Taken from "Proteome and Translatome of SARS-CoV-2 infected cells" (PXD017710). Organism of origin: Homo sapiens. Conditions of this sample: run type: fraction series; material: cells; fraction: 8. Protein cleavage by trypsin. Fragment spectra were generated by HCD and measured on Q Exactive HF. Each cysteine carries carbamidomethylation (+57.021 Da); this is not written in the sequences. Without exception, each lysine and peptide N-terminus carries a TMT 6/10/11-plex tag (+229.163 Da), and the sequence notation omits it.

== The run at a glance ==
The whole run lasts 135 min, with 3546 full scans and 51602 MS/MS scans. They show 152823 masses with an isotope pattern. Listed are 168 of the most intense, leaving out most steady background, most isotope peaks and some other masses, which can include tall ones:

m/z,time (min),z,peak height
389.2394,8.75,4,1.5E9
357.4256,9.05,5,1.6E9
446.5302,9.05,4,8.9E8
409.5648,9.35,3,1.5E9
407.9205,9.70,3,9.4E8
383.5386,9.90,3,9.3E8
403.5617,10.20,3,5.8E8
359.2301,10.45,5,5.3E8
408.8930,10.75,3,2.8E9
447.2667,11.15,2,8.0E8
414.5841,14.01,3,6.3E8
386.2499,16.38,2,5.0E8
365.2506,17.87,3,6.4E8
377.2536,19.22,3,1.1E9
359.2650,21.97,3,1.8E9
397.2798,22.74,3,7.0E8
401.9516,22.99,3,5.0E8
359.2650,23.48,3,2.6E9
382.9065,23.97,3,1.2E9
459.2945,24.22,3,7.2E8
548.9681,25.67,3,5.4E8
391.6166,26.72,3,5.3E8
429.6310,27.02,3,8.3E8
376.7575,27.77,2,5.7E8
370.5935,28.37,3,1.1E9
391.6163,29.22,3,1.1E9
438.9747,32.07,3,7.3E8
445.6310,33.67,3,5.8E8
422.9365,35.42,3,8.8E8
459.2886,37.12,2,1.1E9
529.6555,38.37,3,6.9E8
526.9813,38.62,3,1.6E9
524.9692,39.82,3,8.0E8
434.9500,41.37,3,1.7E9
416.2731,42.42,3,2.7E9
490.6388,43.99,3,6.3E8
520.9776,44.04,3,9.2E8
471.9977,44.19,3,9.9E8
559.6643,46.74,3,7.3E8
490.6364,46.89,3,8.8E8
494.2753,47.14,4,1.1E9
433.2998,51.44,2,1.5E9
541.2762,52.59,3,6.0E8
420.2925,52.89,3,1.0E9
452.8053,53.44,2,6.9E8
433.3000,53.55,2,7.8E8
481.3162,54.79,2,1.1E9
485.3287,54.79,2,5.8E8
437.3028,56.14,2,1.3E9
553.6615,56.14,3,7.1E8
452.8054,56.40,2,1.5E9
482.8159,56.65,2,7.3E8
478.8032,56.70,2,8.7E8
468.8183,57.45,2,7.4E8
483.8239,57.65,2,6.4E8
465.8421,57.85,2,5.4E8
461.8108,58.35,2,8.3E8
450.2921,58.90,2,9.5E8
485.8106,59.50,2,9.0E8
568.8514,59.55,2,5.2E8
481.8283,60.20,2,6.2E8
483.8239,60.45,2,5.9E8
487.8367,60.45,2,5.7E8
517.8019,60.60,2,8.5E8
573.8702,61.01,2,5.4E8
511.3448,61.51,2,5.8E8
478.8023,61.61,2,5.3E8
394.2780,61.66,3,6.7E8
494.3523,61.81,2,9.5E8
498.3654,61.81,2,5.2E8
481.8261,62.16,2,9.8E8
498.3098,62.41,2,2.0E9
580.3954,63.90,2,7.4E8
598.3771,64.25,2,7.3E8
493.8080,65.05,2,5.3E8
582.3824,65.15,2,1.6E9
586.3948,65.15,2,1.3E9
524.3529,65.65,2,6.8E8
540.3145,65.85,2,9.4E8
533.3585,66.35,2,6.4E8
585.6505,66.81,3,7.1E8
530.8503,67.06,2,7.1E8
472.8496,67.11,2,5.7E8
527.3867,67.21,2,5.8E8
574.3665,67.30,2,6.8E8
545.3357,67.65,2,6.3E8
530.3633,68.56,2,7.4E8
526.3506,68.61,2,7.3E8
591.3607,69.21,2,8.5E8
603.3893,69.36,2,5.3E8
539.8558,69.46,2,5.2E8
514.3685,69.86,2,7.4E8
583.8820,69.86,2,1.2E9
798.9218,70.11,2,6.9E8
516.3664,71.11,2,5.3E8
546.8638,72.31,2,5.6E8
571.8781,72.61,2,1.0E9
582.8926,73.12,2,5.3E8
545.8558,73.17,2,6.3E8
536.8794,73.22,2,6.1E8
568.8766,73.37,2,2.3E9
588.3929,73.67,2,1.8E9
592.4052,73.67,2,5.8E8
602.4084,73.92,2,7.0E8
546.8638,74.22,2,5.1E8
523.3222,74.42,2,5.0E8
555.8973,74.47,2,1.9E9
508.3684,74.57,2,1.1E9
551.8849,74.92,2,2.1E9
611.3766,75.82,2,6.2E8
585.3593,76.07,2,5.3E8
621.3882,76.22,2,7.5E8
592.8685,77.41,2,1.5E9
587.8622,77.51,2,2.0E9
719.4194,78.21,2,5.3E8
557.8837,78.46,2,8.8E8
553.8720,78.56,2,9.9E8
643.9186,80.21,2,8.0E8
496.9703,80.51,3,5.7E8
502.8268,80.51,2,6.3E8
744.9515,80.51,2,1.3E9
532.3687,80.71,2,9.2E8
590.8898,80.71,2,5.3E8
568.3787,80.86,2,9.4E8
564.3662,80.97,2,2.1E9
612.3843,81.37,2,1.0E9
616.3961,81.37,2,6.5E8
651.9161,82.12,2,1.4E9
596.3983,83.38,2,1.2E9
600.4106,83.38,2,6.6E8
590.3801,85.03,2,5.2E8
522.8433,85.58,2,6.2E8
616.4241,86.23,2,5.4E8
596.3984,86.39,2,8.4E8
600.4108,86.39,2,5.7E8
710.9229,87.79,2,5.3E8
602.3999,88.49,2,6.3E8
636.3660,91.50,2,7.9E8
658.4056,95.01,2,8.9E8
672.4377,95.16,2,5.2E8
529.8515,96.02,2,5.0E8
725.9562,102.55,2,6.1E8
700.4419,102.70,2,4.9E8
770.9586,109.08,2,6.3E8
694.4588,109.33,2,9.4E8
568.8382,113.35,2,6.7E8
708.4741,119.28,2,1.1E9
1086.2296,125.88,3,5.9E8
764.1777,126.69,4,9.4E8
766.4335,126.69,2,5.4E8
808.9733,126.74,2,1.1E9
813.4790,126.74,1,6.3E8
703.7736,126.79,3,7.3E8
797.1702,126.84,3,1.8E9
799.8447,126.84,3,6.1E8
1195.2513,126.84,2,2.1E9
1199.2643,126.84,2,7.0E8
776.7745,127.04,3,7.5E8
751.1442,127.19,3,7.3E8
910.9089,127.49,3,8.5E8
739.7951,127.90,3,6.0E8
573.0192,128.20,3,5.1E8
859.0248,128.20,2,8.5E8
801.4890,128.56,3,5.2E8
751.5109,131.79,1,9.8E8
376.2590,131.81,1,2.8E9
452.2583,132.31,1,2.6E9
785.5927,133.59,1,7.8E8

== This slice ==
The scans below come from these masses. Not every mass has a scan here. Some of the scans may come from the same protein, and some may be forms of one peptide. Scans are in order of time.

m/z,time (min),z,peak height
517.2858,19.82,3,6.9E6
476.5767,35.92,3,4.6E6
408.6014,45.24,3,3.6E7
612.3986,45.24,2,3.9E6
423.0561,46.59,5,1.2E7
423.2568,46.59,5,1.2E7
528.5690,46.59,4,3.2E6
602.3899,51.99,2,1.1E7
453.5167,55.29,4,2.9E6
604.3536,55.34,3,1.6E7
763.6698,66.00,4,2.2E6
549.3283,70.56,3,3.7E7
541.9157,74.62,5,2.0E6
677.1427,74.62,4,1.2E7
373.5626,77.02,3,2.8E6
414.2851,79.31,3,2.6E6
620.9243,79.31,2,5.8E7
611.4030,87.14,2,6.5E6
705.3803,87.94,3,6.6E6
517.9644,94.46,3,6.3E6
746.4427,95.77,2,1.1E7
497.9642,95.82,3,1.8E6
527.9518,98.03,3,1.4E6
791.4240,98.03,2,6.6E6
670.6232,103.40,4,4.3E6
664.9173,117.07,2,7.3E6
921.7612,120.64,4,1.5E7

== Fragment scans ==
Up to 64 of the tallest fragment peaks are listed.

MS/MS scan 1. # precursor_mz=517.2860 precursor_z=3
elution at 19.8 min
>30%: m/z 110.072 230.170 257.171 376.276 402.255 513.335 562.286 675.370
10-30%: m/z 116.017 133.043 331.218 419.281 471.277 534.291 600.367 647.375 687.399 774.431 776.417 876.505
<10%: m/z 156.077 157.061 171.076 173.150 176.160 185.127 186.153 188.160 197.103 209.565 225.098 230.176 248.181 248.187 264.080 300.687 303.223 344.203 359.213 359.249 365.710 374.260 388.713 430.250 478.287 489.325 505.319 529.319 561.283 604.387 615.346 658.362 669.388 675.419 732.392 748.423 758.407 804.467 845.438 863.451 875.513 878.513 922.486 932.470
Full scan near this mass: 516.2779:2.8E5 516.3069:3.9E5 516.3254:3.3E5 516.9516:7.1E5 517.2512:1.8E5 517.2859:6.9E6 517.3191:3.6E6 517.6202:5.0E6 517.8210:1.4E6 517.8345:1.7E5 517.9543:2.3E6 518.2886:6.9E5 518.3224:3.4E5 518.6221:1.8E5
Assignment: TACLTSSSHK
Match confidence: 0.99
Protein: UPF0688 protein C1orf174 (C1orf174, Q8IYL3)
Annotated peaks:
m/z 110.07: imm H
m/z 133.04: imm C(cam)
m/z 197.10: internal SH-CO
m/z 225.10: internal SH
m/z 230.17: whole tag
m/z 257.17: y2^2+
m/z 300.69: y3^2+
m/z 303.22: a1
m/z 331.22: b1
m/z 344.20: y4^2+
m/z 359.25: y1-NH3
m/z 374.26: a2
m/z 376.28: y1
m/z 402.26: b2
m/z 513.34: y2
m/z 534.29: a3
m/z 562.29: b3
m/z 600.37: y3
m/z 647.38: a4
m/z 669.39: y4-H2O
m/z 675.37: b4
m/z 687.40: y4
m/z 748.42: a5
m/z 758.41: b5-H2O
m/z 774.43: y5
m/z 776.42: b5
m/z 845.44: b6-H2O
m/z 863.45: b6
m/z 932.47: b7-H2O

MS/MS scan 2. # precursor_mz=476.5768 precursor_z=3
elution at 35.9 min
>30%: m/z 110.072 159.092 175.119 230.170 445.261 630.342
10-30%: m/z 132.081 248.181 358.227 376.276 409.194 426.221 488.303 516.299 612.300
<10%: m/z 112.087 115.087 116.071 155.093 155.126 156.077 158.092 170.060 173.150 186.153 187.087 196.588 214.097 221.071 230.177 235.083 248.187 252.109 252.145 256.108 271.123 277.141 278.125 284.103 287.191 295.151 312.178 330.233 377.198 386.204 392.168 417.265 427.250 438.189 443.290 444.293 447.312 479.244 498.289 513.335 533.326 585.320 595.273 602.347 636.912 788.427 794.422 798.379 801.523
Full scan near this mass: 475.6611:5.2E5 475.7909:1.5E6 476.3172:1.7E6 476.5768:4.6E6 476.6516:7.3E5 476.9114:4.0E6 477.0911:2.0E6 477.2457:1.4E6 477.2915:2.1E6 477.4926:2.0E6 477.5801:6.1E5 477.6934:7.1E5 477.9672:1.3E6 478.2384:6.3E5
Assignment: GASANWWNHR
Match confidence: 0.99
Protein: Acyl-CoA 6-desaturase (FADS2, O95864)
Annotated peaks:
m/z 110.07: imm H
m/z 112.09: imm R-NH3
m/z 158.09: y1-NH3
m/z 159.09: imm W
m/z 175.12: y1
m/z 230.17: whole tag
m/z 252.11: internal NH
m/z 287.19: b1
m/z 295.15: y2-NH3
m/z 312.18: y2
m/z 330.23: a2
m/z 358.23: b2
m/z 409.19: y3-NH3
m/z 417.27: a3
m/z 426.22: y3
m/z 427.25: b3-H2O
m/z 438.19: internal WNH
m/z 445.26: b3
m/z 488.30: a4
m/z 498.29: b4-H2O
m/z 516.30: b4
m/z 595.27: y4-NH3
m/z 602.35: a5
m/z 612.30: y4
m/z 630.34: b5
m/z 798.38: y5

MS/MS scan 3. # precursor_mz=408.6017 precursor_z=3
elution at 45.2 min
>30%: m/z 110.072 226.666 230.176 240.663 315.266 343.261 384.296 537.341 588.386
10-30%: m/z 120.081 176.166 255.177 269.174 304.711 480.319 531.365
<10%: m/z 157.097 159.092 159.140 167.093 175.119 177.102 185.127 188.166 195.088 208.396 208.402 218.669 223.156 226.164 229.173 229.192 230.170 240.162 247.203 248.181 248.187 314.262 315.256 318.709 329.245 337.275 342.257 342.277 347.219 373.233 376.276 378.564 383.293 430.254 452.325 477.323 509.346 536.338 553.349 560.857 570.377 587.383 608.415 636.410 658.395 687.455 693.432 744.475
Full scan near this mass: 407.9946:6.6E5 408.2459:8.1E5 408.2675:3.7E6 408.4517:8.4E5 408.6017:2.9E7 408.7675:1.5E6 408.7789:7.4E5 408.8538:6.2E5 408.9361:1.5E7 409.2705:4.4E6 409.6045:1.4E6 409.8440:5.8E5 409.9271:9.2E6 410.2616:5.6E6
Assignment: LHGTLPK
Match confidence: 0.65
Protein: C-C motif chemokine 27 (CCL27, Q9Y4X3), if the peptide is right
Annotated peaks:
m/z 110.07: imm H
m/z 167.09: internal HG-CO
m/z 195.09: internal HG
m/z 240.66: b2^2+
m/z 269.17: b3^2+
m/z 315.26: a1
m/z 343.26: b1
m/z 376.28: y1
m/z 452.33: a2
m/z 480.32: b2
m/z 509.35: a3
m/z 537.34: b3
m/z 687.46: y4
m/z 744.48: y5

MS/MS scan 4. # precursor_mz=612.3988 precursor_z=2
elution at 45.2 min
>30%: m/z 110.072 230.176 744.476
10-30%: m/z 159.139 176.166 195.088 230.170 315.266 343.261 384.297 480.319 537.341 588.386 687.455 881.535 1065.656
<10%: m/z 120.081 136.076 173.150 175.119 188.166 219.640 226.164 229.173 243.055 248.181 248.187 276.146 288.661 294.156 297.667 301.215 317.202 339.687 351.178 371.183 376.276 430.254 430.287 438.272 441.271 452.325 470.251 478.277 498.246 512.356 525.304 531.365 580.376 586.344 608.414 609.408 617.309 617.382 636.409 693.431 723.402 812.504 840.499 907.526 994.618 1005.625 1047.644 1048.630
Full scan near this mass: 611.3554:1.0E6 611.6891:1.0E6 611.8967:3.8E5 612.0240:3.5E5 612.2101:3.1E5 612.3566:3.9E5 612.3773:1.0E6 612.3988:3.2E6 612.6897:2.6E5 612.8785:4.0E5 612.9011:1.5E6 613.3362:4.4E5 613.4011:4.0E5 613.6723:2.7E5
Assignment: LHGTLPK
Match confidence: 0.75
Protein: C-C motif chemokine 27 (CCL27, Q9Y4X3), if the peptide is right
Annotated peaks:
m/z 110.07: imm H
m/z 230.17: whole tag
m/z 343.26: b1
m/z 376.28: y1
m/z 441.27: y6^2+
m/z 452.33: a2
m/z 480.32: b2
m/z 537.34: b3
m/z 687.46: y4
m/z 744.48: y5
m/z 881.54: y6

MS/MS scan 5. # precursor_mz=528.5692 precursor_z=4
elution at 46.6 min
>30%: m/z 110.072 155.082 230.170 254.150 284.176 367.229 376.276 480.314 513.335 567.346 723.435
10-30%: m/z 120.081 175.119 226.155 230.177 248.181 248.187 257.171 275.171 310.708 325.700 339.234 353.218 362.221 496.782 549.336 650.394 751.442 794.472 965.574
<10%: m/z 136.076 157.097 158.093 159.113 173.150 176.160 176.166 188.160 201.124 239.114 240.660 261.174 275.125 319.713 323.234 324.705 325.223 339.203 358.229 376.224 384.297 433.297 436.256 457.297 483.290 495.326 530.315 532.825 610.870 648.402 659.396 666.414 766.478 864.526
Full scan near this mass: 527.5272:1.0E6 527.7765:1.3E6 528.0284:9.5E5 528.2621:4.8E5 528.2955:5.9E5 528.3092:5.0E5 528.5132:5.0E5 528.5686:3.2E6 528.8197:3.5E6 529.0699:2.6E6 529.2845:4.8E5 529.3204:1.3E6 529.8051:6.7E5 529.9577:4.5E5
Assignment: HLSVGAPGVVTITHHK
Match confidence: 0.99
Protein: Oxysterol-binding protein-related protein 10 (OSBPL10, Q9BXB5)
Annotated peaks:
m/z 110.07: imm H
m/z 155.08: internal PG
m/z 157.10: internal VG
m/z 201.12: internal LS
m/z 230.17: whole tag
m/z 239.11: internal TH
m/z 240.66: b2^2+
m/z 254.15: internal PGV
m/z 257.17: y2^2+
m/z 275.13: internal HH
m/z 275.17: b3-H2O^2+
m/z 284.18: b3^2+
m/z 324.71: b4-H2O^2+
m/z 325.70: y3^2+
m/z 339.23: a1
m/z 353.22: b5-H2O^2+
m/z 362.22: b5^2+
m/z 367.23: b1
m/z 376.22: y4^2+
m/z 376.28: y1
m/z 480.31: b2
m/z 483.29: y6^2+
m/z 495.33: y2-H2O
m/z 513.34: y2
m/z 532.83: y7^2+
m/z 549.34: b3-H2O
m/z 567.35: b3
m/z 610.87: y9^2+
m/z 648.40: b4-H2O
m/z 650.39: y3
m/z 659.40: y10^2+
m/z 666.41: b4
m/z 723.44: b5
m/z 751.44: y4
m/z 766.48: a6
m/z 794.47: b6
m/z 864.53: y5
m/z 965.57: y6

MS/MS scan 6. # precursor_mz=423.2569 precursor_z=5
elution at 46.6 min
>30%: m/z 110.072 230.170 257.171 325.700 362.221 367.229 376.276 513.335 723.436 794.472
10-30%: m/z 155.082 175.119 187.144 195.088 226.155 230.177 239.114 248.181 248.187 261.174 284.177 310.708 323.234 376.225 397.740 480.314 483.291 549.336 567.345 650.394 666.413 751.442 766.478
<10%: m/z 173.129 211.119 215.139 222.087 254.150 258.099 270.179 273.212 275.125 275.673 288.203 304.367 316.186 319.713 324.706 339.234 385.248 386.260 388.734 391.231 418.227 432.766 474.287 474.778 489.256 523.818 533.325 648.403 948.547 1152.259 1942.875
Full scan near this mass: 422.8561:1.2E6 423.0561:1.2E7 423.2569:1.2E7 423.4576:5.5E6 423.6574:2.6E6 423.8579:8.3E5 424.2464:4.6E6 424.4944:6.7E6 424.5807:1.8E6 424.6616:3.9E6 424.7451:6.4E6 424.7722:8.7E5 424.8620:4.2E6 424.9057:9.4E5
Assignment: HLSVGAPGVVTITHHK as its M+1 isotope
Match confidence: 0.99
Protein: Oxysterol-binding protein-related protein 10 (OSBPL10, Q9BXB5)
Annotated peaks:
m/z 110.07: imm H
m/z 155.08: internal PG
m/z 187.14: internal TI-CO
m/z 211.12: internal TH-CO
m/z 215.14: internal TI
m/z 230.17: whole tag
m/z 239.11: internal TH
m/z 254.15: internal PGV
m/z 257.17: y2^2+
m/z 275.13: internal HH
m/z 284.18: b3^2+
m/z 316.19: internal TIT
m/z 324.71: b4-H2O^2+
m/z 325.70: y3^2+
m/z 339.23: a1
m/z 362.22: b5^2+
m/z 367.23: b1
m/z 376.23: y4^2+
m/z 376.28: y1
m/z 388.73: b6-H2O^2+
m/z 397.74: b6^2+
m/z 432.77: y5^2+
m/z 474.29: y6-H2O^2+
m/z 474.78: b8^2+
m/z 480.31: b2
m/z 483.29: y6^2+
m/z 489.26: internal ITHH
m/z 513.34: y2
m/z 523.82: y7-H2O^2+
m/z 549.34: b3-H2O
m/z 567.35: b3
m/z 648.40: b4-H2O
m/z 650.39: y3
m/z 666.41: b4
m/z 723.44: b5
m/z 751.44: y4
m/z 766.48: a6
m/z 794.47: b6
m/z 948.55: b8

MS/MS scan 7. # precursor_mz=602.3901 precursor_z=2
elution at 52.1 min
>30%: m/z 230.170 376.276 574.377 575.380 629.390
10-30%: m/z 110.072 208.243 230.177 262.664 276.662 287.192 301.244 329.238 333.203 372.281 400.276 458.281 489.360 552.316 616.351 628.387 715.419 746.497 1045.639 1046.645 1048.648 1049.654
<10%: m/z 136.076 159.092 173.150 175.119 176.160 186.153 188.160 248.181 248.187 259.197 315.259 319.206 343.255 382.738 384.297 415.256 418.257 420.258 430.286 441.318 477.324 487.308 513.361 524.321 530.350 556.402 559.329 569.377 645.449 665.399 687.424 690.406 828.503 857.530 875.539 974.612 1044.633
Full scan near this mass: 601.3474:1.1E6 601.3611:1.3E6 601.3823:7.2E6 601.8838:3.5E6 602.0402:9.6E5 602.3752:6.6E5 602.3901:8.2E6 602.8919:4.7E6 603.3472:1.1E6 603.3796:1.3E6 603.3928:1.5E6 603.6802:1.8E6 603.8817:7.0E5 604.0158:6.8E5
Assignment: VETGVLK
Match confidence: 0.85
Annotated peaks:
m/z 230.17: whole tag
m/z 301.24: a1
m/z 329.24: b1
m/z 376.28: y1
m/z 430.29: a2
m/z 458.28: b2
m/z 489.36: y2
m/z 559.33: b3
m/z 616.35: b4
m/z 645.45: y4
m/z 687.42: a5
m/z 715.42: b5
m/z 746.50: y5
m/z 828.50: b6
m/z 857.53: y6-H2O
m/z 875.54: y6

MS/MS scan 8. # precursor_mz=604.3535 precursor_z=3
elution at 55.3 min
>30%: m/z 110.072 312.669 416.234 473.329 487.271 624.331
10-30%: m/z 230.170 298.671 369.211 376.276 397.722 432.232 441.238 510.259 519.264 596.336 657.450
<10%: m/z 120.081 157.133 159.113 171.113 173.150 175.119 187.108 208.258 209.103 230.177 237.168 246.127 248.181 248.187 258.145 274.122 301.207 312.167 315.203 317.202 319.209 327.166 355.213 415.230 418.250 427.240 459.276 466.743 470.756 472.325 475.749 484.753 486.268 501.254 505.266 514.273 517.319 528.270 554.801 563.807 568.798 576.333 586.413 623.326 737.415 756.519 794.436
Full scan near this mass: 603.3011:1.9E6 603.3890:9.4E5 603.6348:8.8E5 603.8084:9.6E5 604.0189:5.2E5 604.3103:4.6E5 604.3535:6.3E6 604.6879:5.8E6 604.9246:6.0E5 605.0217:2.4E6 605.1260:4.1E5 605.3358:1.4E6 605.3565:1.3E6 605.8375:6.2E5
Assignment: ADAHLGSSSVALPK
Match confidence: 0.99
Protein: Torsin-1A-interacting protein 2 (TOR1AIP2, Q8NFQ8)
Annotated peaks:
m/z 110.07: imm H
m/z 159.11: internal SV-CO
m/z 171.11: internal LG
m/z 187.11: internal SV
m/z 209.10: internal AH
m/z 230.17: whole tag
m/z 237.17: y2^2+
m/z 258.15: internal LGS
m/z 301.21: b1
m/z 312.67: b4^2+
m/z 369.21: b5^2+
m/z 376.28: y1
m/z 397.72: b6^2+
m/z 416.23: b2
m/z 432.23: b7-H2O^2+
m/z 441.24: b7^2+
m/z 459.28: a3
m/z 473.33: y2
m/z 475.75: b8-H2O^2+
m/z 484.75: b8^2+
m/z 487.27: b3
m/z 519.26: b9-H2O^2+
m/z 528.27: b9^2+
m/z 568.80: b10-H2O^2+
m/z 586.41: y3
m/z 596.34: a4
m/z 624.33: b4
m/z 657.45: y4
m/z 737.42: b5
m/z 756.52: y5
m/z 794.44: b6

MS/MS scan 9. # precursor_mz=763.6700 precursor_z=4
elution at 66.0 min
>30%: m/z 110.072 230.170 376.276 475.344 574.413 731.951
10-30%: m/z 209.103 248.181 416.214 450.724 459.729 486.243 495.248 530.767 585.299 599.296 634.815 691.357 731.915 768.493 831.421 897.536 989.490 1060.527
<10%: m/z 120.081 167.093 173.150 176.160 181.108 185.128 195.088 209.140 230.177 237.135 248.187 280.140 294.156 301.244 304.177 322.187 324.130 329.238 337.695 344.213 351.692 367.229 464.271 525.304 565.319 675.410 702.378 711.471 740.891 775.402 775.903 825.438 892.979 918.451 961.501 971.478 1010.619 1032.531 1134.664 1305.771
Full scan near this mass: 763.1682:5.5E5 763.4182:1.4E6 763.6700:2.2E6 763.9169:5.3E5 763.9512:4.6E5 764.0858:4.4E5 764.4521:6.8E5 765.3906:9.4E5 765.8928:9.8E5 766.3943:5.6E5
Assignment: FSTHESAAHAIVSVNGTTIEGHVVK as its M+2 isotope
Match confidence: 0.98
Protein: Nucleolysin TIAR (TIAL1, Q01085)
Annotated peaks:
m/z 110.07: imm H
m/z 120.08: imm F
m/z 167.09: internal GH-CO
m/z 181.11: internal AH-CO
m/z 185.13: internal AI
m/z 195.09: internal GH
m/z 209.10: internal AH
m/z 209.14: internal HV-CO
m/z 230.17: whole tag
m/z 237.14: internal HV
m/z 280.14: internal AAH
m/z 294.16: internal GHV
m/z 322.19: internal HAI
m/z 324.13: internal EGH
m/z 351.69: b4^2+
m/z 376.28: y1
m/z 416.21: b5^2+
m/z 450.72: b6-H2O^2+
m/z 459.73: b6^2+
m/z 464.27: b2
m/z 475.34: y2
m/z 486.24: b7-H2O^2+
m/z 495.25: b7^2+
m/z 530.77: b8^2+
m/z 565.32: b3
m/z 574.41: y3
m/z 599.30: b9^2+
m/z 634.82: b10^2+
m/z 691.36: b11^2+
m/z 702.38: b4
m/z 711.47: y4
m/z 740.89: b12^2+
m/z 768.49: y5
m/z 775.40: b13-H2O^2+
m/z 775.90: b13-H2O^2+ 13C
m/z 831.42: b5
m/z 897.54: y6
m/z 918.45: b6
m/z 961.50: a7
m/z 971.48: b7-H2O
m/z 989.49: b7
m/z 1010.62: y7
m/z 1032.53: a8
m/z 1060.53: b8

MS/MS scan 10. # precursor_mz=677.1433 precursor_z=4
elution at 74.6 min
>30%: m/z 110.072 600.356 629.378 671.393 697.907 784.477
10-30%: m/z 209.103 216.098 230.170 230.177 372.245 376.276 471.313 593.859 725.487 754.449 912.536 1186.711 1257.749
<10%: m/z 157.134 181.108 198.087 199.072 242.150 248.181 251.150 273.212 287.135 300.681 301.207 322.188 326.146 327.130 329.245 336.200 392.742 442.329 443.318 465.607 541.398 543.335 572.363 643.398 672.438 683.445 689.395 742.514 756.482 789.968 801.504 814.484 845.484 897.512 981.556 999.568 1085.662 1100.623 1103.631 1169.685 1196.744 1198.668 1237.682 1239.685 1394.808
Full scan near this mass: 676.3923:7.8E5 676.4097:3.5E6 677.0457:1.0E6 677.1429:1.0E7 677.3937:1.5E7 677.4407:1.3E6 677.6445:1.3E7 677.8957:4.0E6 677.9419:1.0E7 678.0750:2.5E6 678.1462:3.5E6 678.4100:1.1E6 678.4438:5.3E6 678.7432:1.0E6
Assignment: AAVEALQSQALHATSQQPLRK
Match confidence: 0.99
Protein: Septin-8 (SEPTIN8, Q92599)
Annotated peaks:
m/z 110.07: imm H
m/z 181.11: internal HA-CO
m/z 198.09: internal QS-H2O
m/z 209.10: internal HA
m/z 216.10: internal QS
m/z 230.17: whole tag
m/z 242.15: internal LQ
m/z 251.15: internal LH
m/z 273.21: a1
m/z 287.14: internal SQA
m/z 301.21: b1
m/z 322.19: internal ALH
m/z 372.25: b2
m/z 376.28: y1
m/z 443.32: a3
m/z 465.61: y10^3+
m/z 471.31: b3
m/z 543.34: y7^2+
m/z 572.36: a4
m/z 593.86: y8^2+
m/z 600.36: b4
m/z 629.38: y9^2+
m/z 643.40: a5
m/z 671.39: b5
m/z 689.40: y10-NH3^2+
m/z 697.91: y10^2+
m/z 725.49: y4-NH3
m/z 742.51: y4
m/z 754.45: y11^2+
m/z 756.48: a6
m/z 784.48: b6
m/z 789.97: y12^2+
m/z 845.48: y13-NH3^2+
m/z 897.51: y14^2+
m/z 912.54: b7
m/z 981.56: b8-H2O
m/z 999.57: b8
m/z 1085.66: y7
m/z 1169.69: y8-NH3
m/z 1186.71: y8
m/z 1198.67: b10
m/z 1257.75: y9
m/z 1394.81: y10

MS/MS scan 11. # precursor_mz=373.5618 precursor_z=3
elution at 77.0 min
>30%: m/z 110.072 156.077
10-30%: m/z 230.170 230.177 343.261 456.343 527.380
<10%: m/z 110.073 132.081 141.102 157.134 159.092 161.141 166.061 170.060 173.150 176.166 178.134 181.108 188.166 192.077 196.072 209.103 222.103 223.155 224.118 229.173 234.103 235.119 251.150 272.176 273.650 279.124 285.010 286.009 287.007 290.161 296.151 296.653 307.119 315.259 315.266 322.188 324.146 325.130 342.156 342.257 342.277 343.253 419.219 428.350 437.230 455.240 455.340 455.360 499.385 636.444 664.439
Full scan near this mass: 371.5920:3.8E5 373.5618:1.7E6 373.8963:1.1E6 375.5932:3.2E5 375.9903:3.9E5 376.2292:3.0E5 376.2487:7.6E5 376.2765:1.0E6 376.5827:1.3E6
Assignment: ILAHLWH
Match confidence: 0.99
Protein: Replication factor C subunit 2 (RFC2, P35250)
Annotated peaks:
m/z 110.07: imm H
m/z 156.08: y1
m/z 159.09: imm W
m/z 181.11: internal AH-CO
m/z 209.10: internal AH
m/z 223.16: internal HL-CO
m/z 230.17: whole tag
m/z 251.15: internal HL
m/z 296.65: y4^2+
m/z 315.26: a1
m/z 322.19: internal LAH
m/z 324.15: y2-H2O
m/z 342.16: y2
m/z 343.25: b1
m/z 428.35: a2
m/z 437.23: y3-H2O
m/z 455.24: y3
m/z 456.34: b2
m/z 499.39: a3
m/z 527.38: b3
m/z 636.44: a4
m/z 664.44: b4

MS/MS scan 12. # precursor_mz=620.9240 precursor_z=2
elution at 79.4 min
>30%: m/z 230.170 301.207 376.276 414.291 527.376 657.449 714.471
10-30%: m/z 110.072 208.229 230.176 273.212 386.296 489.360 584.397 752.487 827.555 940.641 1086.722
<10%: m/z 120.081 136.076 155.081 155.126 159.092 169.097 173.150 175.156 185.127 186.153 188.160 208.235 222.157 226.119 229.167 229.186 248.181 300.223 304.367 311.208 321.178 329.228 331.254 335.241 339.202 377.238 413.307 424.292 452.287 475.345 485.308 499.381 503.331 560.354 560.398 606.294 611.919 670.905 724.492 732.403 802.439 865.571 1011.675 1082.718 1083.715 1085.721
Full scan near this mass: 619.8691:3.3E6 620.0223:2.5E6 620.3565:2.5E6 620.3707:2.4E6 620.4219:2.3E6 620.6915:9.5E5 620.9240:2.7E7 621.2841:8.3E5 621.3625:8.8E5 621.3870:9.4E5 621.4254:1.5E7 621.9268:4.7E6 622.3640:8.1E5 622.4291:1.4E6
Assignment: ALLGPALK
Match confidence: 0.99
Protein: Replication factor C subunit 2 (RFC2, P35250)
Annotated peaks:
m/z 155.08: internal GP
m/z 169.10: internal PA
m/z 185.13: internal AL
m/z 226.12: internal GPA
m/z 230.17: whole tag
m/z 273.21: a1
m/z 301.21: b1
m/z 329.23: y4^2+
m/z 339.20: internal LGPA
m/z 376.28: y1
m/z 386.30: a2
m/z 414.29: b2
m/z 489.36: y2
m/z 499.38: a3
m/z 527.38: b3
m/z 560.40: y3
m/z 584.40: b4
m/z 611.92: parent-H2O^2+
m/z 657.45: y4
m/z 714.47: y5
m/z 724.49: a6
m/z 752.49: b6
m/z 827.56: y6
m/z 865.57: b7
m/z 940.64: y7

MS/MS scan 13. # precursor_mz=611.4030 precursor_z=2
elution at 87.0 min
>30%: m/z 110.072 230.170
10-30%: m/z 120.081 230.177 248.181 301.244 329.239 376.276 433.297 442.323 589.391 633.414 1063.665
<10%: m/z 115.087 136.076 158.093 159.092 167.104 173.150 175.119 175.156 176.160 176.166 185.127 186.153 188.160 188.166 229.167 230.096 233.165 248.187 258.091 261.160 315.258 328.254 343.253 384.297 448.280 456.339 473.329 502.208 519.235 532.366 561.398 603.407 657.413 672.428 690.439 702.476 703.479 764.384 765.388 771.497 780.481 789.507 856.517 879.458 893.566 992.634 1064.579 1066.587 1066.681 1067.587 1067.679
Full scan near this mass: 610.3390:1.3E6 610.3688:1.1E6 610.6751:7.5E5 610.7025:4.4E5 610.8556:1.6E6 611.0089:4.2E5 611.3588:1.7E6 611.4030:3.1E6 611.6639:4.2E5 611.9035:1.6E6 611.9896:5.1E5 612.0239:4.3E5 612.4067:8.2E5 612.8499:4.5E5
Assignment: VLFTVGK
Match confidence: 0.99
Protein: TRPM8 channel-associated factor 1 (TCAF1, Q9Y4C2)
Annotated peaks:
m/z 120.08: imm F
m/z 230.17: whole tag
m/z 301.24: a1
m/z 329.24: b1
m/z 376.28: y1
m/z 433.30: y2
m/z 442.32: b2
m/z 532.37: y3
m/z 561.40: a3
m/z 589.39: b3
m/z 633.41: y4
m/z 672.43: b4-H2O
m/z 690.44: b4
m/z 771.50: b5-H2O
m/z 780.48: y5
m/z 789.51: b5
m/z 893.57: y6

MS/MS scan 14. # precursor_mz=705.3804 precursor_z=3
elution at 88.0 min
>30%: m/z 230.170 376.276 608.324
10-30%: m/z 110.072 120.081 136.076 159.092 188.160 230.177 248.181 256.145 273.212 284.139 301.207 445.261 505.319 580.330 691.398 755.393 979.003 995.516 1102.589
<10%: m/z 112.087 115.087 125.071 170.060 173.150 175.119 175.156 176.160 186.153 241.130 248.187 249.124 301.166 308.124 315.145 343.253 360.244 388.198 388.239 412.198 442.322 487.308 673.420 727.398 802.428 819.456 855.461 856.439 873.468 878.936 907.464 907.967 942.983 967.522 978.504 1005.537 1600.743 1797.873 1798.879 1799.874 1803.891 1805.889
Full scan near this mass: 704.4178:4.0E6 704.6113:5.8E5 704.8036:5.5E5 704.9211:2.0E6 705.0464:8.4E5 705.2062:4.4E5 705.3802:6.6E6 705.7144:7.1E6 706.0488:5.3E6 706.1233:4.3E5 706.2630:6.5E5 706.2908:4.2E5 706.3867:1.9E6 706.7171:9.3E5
Assignment: ASGYFTRPWQWEK
Match confidence: 0.99
Protein: Serine hydrolase RBBP9 (RBBP9, O75884)
Annotated peaks:
m/z 112.09: imm R-NH3
m/z 120.08: imm F
m/z 136.08: imm Y
m/z 159.09: imm W
m/z 230.17: whole tag
m/z 249.12: internal FT
m/z 256.15: internal PW-CO
m/z 273.21: a1
m/z 284.14: internal PW
m/z 301.21: b1
m/z 308.12: internal SGY
m/z 315.15: internal WQ
m/z 360.24: a2
m/z 376.28: y1
m/z 388.24: b2
m/z 412.20: internal PWQ
m/z 445.26: b3
m/z 487.31: y2-H2O
m/z 505.32: y2
m/z 580.33: a4
m/z 608.32: b4
m/z 691.40: y3
m/z 727.40: a5
m/z 755.39: b5
m/z 802.43: y4-NH3
m/z 819.46: y4
m/z 856.44: b6
m/z 907.46: y12^2+
m/z 907.97: y12^2+ 13C
m/z 995.52: b7-NH3
m/z 1005.54: y5
m/z 1102.59: y6

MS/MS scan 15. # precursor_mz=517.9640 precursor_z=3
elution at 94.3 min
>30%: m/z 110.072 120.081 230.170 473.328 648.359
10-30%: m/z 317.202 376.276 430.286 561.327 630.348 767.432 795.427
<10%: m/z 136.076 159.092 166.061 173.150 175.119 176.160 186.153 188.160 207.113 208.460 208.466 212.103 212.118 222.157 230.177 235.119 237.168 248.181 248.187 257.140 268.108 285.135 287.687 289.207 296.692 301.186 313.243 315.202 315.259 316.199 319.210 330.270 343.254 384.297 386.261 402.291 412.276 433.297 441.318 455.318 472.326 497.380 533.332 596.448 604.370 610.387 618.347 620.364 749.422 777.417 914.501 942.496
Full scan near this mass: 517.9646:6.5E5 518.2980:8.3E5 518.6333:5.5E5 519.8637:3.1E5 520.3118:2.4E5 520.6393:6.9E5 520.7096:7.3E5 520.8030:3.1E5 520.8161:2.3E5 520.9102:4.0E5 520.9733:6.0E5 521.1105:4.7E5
Assignment: SIMSFFHPK
Match confidence: 0.99
Protein: DNA ligase 1 (LIG1, P18858)
Annotated peaks:
m/z 110.07: imm H
m/z 120.08: imm F
m/z 230.17: whole tag
m/z 235.12: internal HP
m/z 237.17: y2^2+
m/z 257.14: internal FH-CO
m/z 285.14: internal FH
m/z 289.21: a1
m/z 317.20: b1
m/z 376.28: y1
m/z 402.29: a2
m/z 412.28: b2-H2O
m/z 430.29: b2
m/z 455.32: y2-H2O
m/z 473.33: y2
m/z 533.33: a3
m/z 561.33: b3
m/z 610.39: y3
m/z 618.35: y8^2+
m/z 620.36: a4
m/z 630.35: b4-H2O
m/z 648.36: b4
m/z 767.43: a5
m/z 777.42: b5-H2O
m/z 795.43: b5
m/z 914.50: a6
m/z 942.50: b6

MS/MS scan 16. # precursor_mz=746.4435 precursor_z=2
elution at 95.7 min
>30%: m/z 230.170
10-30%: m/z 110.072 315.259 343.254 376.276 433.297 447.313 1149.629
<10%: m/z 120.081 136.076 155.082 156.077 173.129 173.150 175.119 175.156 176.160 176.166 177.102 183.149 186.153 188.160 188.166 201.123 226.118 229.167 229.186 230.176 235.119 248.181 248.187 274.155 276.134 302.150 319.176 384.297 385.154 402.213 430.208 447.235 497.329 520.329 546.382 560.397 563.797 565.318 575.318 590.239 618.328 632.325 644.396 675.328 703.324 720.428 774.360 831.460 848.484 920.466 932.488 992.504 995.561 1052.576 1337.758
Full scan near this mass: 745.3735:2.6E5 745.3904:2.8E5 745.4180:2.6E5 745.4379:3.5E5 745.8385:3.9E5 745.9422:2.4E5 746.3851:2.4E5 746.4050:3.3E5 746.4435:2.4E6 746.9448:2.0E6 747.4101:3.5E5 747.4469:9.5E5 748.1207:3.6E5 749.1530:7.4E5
Assignment: IPGFQCLAK
Match confidence: 0.99
Protein: Serine hydrolase RBBP9 (RBBP9, O75884)
Annotated peaks:
m/z 120.08: imm F
m/z 230.17: whole tag
m/z 302.15: internal PGF
m/z 315.26: a1
m/z 343.25: b1
m/z 376.28: y1
m/z 430.21: internal PGFQ
m/z 447.31: y2
m/z 497.33: b3
m/z 560.40: y3
m/z 575.32: y8^2+
m/z 590.24: internal PGFQC
m/z 644.40: b4
m/z 703.32: internal PGFQCL
m/z 720.43: y4
m/z 831.46: y5-NH3
m/z 848.48: y5
m/z 932.49: b6
m/z 995.56: y6
m/z 1052.58: y7
m/z 1149.63: y8

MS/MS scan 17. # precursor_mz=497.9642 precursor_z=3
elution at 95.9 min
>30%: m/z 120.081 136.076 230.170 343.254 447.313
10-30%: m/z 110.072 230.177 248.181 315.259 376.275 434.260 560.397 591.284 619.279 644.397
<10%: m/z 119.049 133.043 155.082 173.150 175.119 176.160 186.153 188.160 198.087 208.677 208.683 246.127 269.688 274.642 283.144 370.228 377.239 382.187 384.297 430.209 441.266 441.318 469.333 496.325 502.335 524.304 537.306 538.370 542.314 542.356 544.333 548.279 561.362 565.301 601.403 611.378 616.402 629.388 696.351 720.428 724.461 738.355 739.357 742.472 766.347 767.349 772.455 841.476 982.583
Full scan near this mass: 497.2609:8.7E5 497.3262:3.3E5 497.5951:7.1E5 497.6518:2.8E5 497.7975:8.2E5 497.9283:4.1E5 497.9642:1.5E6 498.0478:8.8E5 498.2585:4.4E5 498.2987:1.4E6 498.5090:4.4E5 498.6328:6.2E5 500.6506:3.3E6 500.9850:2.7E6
Same neutral mass as scan 16, at another charge and at about the same time. The peaks in common include scan 16's b1, b4, y1, y2, y3 and y4.
Assignment: IPGFQCLAK
Match confidence: 0.99
Protein: Serine hydrolase RBBP9 (RBBP9, O75884)
Annotated peaks:
m/z 120.08: imm F
m/z 133.04: imm C(cam)
m/z 155.08: internal PG
m/z 230.17: whole tag
m/z 315.26: a1
m/z 343.25: b1
m/z 376.28: y1
m/z 430.21: internal PGFQ
m/z 447.31: y2
m/z 469.33: a3
m/z 560.40: y3
m/z 616.40: a4
m/z 644.40: b4
m/z 720.43: y4
m/z 772.46: b5

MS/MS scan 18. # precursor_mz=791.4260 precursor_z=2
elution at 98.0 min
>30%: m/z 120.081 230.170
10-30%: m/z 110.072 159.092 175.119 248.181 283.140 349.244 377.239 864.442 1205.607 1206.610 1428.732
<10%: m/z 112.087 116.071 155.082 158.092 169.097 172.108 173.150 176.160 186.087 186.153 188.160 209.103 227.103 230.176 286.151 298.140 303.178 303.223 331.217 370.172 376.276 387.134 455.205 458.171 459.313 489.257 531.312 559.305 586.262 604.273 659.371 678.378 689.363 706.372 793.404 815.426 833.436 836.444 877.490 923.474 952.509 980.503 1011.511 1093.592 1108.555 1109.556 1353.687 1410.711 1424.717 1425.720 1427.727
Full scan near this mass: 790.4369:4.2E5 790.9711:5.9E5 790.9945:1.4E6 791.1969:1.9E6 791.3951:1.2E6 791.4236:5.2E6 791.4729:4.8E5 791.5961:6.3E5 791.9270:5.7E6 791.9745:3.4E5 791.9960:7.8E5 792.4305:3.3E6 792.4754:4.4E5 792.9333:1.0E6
Assignment: FPGQSSFLWQR
Match confidence: 0.99
Protein: Torsin-1A-interacting protein 2 (TOR1AIP2, Q8NFQ8)
Annotated peaks:
m/z 112.09: imm R-NH3
m/z 120.08: imm F
m/z 158.09: y1-NH3
m/z 159.09: imm W
m/z 175.12: y1
m/z 230.17: whole tag
m/z 283.14: internal PGQ
m/z 286.15: y2-NH3
m/z 303.18: y2
m/z 349.24: a1
m/z 370.17: internal PGQS
m/z 377.24: b1
m/z 489.26: y3
m/z 531.31: b3
m/z 604.27: internal PGQSSF
m/z 659.37: b4
m/z 815.43: b6-H2O
m/z 833.44: b6
m/z 836.44: y6
m/z 923.47: y7
m/z 952.51: a7
m/z 980.50: b7
m/z 1093.59: b8
m/z 1108.56: y9
m/z 1109.56: y9 13C
m/z 1205.61: y10
m/z 1206.61: y10 13C

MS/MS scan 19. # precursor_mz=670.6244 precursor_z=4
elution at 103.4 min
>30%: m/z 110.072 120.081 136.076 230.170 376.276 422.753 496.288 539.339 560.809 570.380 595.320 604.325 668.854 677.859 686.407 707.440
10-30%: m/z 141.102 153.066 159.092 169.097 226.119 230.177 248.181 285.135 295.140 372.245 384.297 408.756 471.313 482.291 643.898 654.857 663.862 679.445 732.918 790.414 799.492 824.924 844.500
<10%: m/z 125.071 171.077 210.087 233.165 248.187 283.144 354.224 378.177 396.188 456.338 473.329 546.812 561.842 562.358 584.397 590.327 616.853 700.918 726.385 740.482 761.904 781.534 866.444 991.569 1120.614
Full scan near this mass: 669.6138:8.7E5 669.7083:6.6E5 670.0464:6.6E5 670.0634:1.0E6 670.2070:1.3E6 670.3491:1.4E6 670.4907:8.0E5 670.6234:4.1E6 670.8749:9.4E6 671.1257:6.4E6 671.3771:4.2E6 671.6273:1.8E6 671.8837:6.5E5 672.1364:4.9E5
Assignment: AAVVHHFESFPAGSTLIFYK
Match confidence: 0.99
Protein: Torsin-1A-interacting protein 2 (TOR1AIP2, Q8NFQ8)
Annotated peaks:
m/z 110.07: imm H
m/z 120.08: imm F
m/z 136.08: imm Y
m/z 141.10: internal PA-CO
m/z 169.10: internal PA
m/z 226.12: internal PAG
m/z 230.17: whole tag
m/z 285.14: internal HF
m/z 354.22: b5^2+
m/z 372.25: b2
m/z 376.28: y1
m/z 422.75: b6^2+
m/z 471.31: b3
m/z 496.29: b7^2+
m/z 539.34: y2
m/z 560.81: b8^2+
m/z 570.38: b4
m/z 595.32: b9-H2O^2+
m/z 604.33: b9^2+
m/z 668.85: b10-H2O^2+
m/z 677.86: b10^2+
m/z 679.45: a5
m/z 686.41: y3
m/z 707.44: b5
m/z 726.39: b11^2+
m/z 761.90: b12^2+
m/z 790.41: b13^2+
m/z 799.49: y4
m/z 824.92: b14-H2O^2+
m/z 844.50: b6
m/z 991.57: b7
m/z 1120.61: b8

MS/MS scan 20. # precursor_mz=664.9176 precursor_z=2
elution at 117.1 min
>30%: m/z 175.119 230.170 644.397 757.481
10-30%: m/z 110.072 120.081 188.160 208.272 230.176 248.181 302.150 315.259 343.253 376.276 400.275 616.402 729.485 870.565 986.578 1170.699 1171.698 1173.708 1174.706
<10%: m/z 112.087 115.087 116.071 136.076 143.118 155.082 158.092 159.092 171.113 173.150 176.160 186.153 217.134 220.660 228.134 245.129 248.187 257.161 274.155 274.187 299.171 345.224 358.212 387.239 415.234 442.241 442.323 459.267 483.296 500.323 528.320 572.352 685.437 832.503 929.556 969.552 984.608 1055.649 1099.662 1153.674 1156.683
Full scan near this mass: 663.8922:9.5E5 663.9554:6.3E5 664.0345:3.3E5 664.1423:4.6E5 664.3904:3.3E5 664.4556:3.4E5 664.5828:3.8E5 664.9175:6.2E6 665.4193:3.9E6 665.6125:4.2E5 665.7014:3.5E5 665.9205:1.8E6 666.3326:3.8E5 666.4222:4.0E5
Assignment: LGPFLLNAVR
Match confidence: 0.99
Protein: TRPM8 channel-associated factor 1 (TCAF1, Q9Y4C2)
Annotated peaks:
m/z 112.09: imm R-NH3
m/z 120.08: imm F
m/z 158.09: y1-NH3
m/z 175.12: y1
m/z 230.17: whole tag
m/z 257.16: y2-NH3
m/z 274.19: y2
m/z 299.17: internal LNA
m/z 302.15: internal GPF
m/z 315.26: a1
m/z 343.25: b1
m/z 345.22: y3
m/z 358.21: internal PFL
m/z 400.28: b2
m/z 415.23: internal GPFL
m/z 442.24: y4-NH3
m/z 459.27: y4
m/z 572.35: y5
m/z 616.40: a4
m/z 644.40: b4
m/z 685.44: y6
m/z 729.49: a5
m/z 757.48: b5
m/z 832.50: y7
m/z 870.57: b6
m/z 929.56: y8
m/z 969.55: y9-NH3
m/z 984.61: b7
m/z 986.58: y9
m/z 1055.65: b8

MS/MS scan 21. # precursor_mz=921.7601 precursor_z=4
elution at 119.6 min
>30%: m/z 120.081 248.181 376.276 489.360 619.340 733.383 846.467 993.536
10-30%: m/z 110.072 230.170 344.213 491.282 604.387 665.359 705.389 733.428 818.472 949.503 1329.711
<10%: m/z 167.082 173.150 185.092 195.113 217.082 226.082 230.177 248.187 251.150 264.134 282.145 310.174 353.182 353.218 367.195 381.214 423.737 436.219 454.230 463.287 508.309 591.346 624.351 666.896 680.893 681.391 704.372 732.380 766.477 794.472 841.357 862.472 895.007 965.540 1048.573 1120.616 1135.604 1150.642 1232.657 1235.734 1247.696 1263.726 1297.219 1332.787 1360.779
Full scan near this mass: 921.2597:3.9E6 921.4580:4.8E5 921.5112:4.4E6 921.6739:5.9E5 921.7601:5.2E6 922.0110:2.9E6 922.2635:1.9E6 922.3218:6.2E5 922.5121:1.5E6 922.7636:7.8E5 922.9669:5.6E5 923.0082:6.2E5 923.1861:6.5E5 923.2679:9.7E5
Assignment: GDVGLVAEN(+0.98)SRSTQRLMLPPPPLTASGVFSK
Match confidence: 0.35
Other contenders: GDVGLVAENSRSTQ(+0.98)RLMLPPPPLTASGVFSK (prob. 0.10)
Protein: DNA ligase 1 (LIG1, P18858), if the peptide is right
Annotated peaks (best match):
m/z 120.08: imm F
m/z 376.28: y1
m/z 666.90: y11^2+
m/z 766.48: y5
m/z 1235.73: y10
m/z 1332.79: y11

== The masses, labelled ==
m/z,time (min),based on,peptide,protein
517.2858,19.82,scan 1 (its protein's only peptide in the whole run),TACLTSSSHK,C1orf174 (rests on one peptide)
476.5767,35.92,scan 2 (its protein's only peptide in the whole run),GASANWWNHR,FADS2 (rests on one peptide)
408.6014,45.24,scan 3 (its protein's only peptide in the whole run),LHGTLPK (uncertain),"CCL27, if the peptide is right (rests on one peptide)"
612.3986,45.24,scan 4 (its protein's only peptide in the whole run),LHGTLPK (uncertain),"CCL27, if the peptide is right (rests on one peptide)"
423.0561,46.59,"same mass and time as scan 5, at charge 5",HLSVGAPGVVTITHHK,OSBPL10
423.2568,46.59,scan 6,HLSVGAPGVVTITHHK as its M+1 isotope,OSBPL10
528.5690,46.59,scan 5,HLSVGAPGVVTITHHK,OSBPL10
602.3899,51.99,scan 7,VETGVLK,-
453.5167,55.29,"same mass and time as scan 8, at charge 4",ADAHLGSSSVALPK,TOR1AIP2
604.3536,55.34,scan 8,ADAHLGSSSVALPK,TOR1AIP2
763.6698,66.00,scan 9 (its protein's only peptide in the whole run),FSTHESAAHAIVSVNGTTIEGHVVK as its M+2 isotope,TIAL1 (rests on one peptide)
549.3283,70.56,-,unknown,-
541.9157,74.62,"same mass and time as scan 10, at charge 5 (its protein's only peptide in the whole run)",AAVEALQSQALHATSQQPLRK,SEPTIN8 (rests on one peptide)
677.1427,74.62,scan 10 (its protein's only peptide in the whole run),AAVEALQSQALHATSQQPLRK,SEPTIN8 (rests on one peptide)
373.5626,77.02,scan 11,ILAHLWH,RFC2
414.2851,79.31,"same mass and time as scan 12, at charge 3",ALLGPALK,RFC2
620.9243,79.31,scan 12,ALLGPALK,RFC2
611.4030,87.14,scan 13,VLFTVGK,TCAF1
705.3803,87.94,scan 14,ASGYFTRPWQWEK,RBBP9
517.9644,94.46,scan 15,SIMSFFHPK,LIG1
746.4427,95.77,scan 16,IPGFQCLAK,RBBP9
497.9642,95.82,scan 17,IPGFQCLAK,RBBP9
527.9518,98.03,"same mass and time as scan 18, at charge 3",FPGQSSFLWQR,TOR1AIP2
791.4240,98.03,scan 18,FPGQSSFLWQR,TOR1AIP2
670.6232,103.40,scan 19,AAVVHHFESFPAGSTLIFYK,TOR1AIP2
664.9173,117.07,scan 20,LGPFLLNAVR,TCAF1
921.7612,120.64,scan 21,GDVGLVAEN(+0.98)SRSTQRLMLPPPPLTASGVFSK (only a guess),"LIG1, if the peptide is right"

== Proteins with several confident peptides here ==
- Scans 8, 18 and 19: 3 peptides of Torsin-1A-interacting protein 2 (TOR1AIP2, Q8NFQ8). These scans cover residues 128-141, 266-276 and 361-380 of its 470 residues.
- Scans 11 and 12: 2 peptides of Replication factor C subunit 2 (RFC2, P35250). These scans cover residues 92-99 and 281-287 of its 354 residues.
- Scans 13 and 20: 2 peptides of TRPM8 channel-associated factor 1 (TCAF1, Q9Y4C2). These scans cover residues 275-291 of its 921 residues.
- Scans 14, 16 and 17: 2 peptides of Serine hydrolase RBBP9 (RBBP9, O75884). These scans cover residues 34-42 and 110-122 of its 186 residues.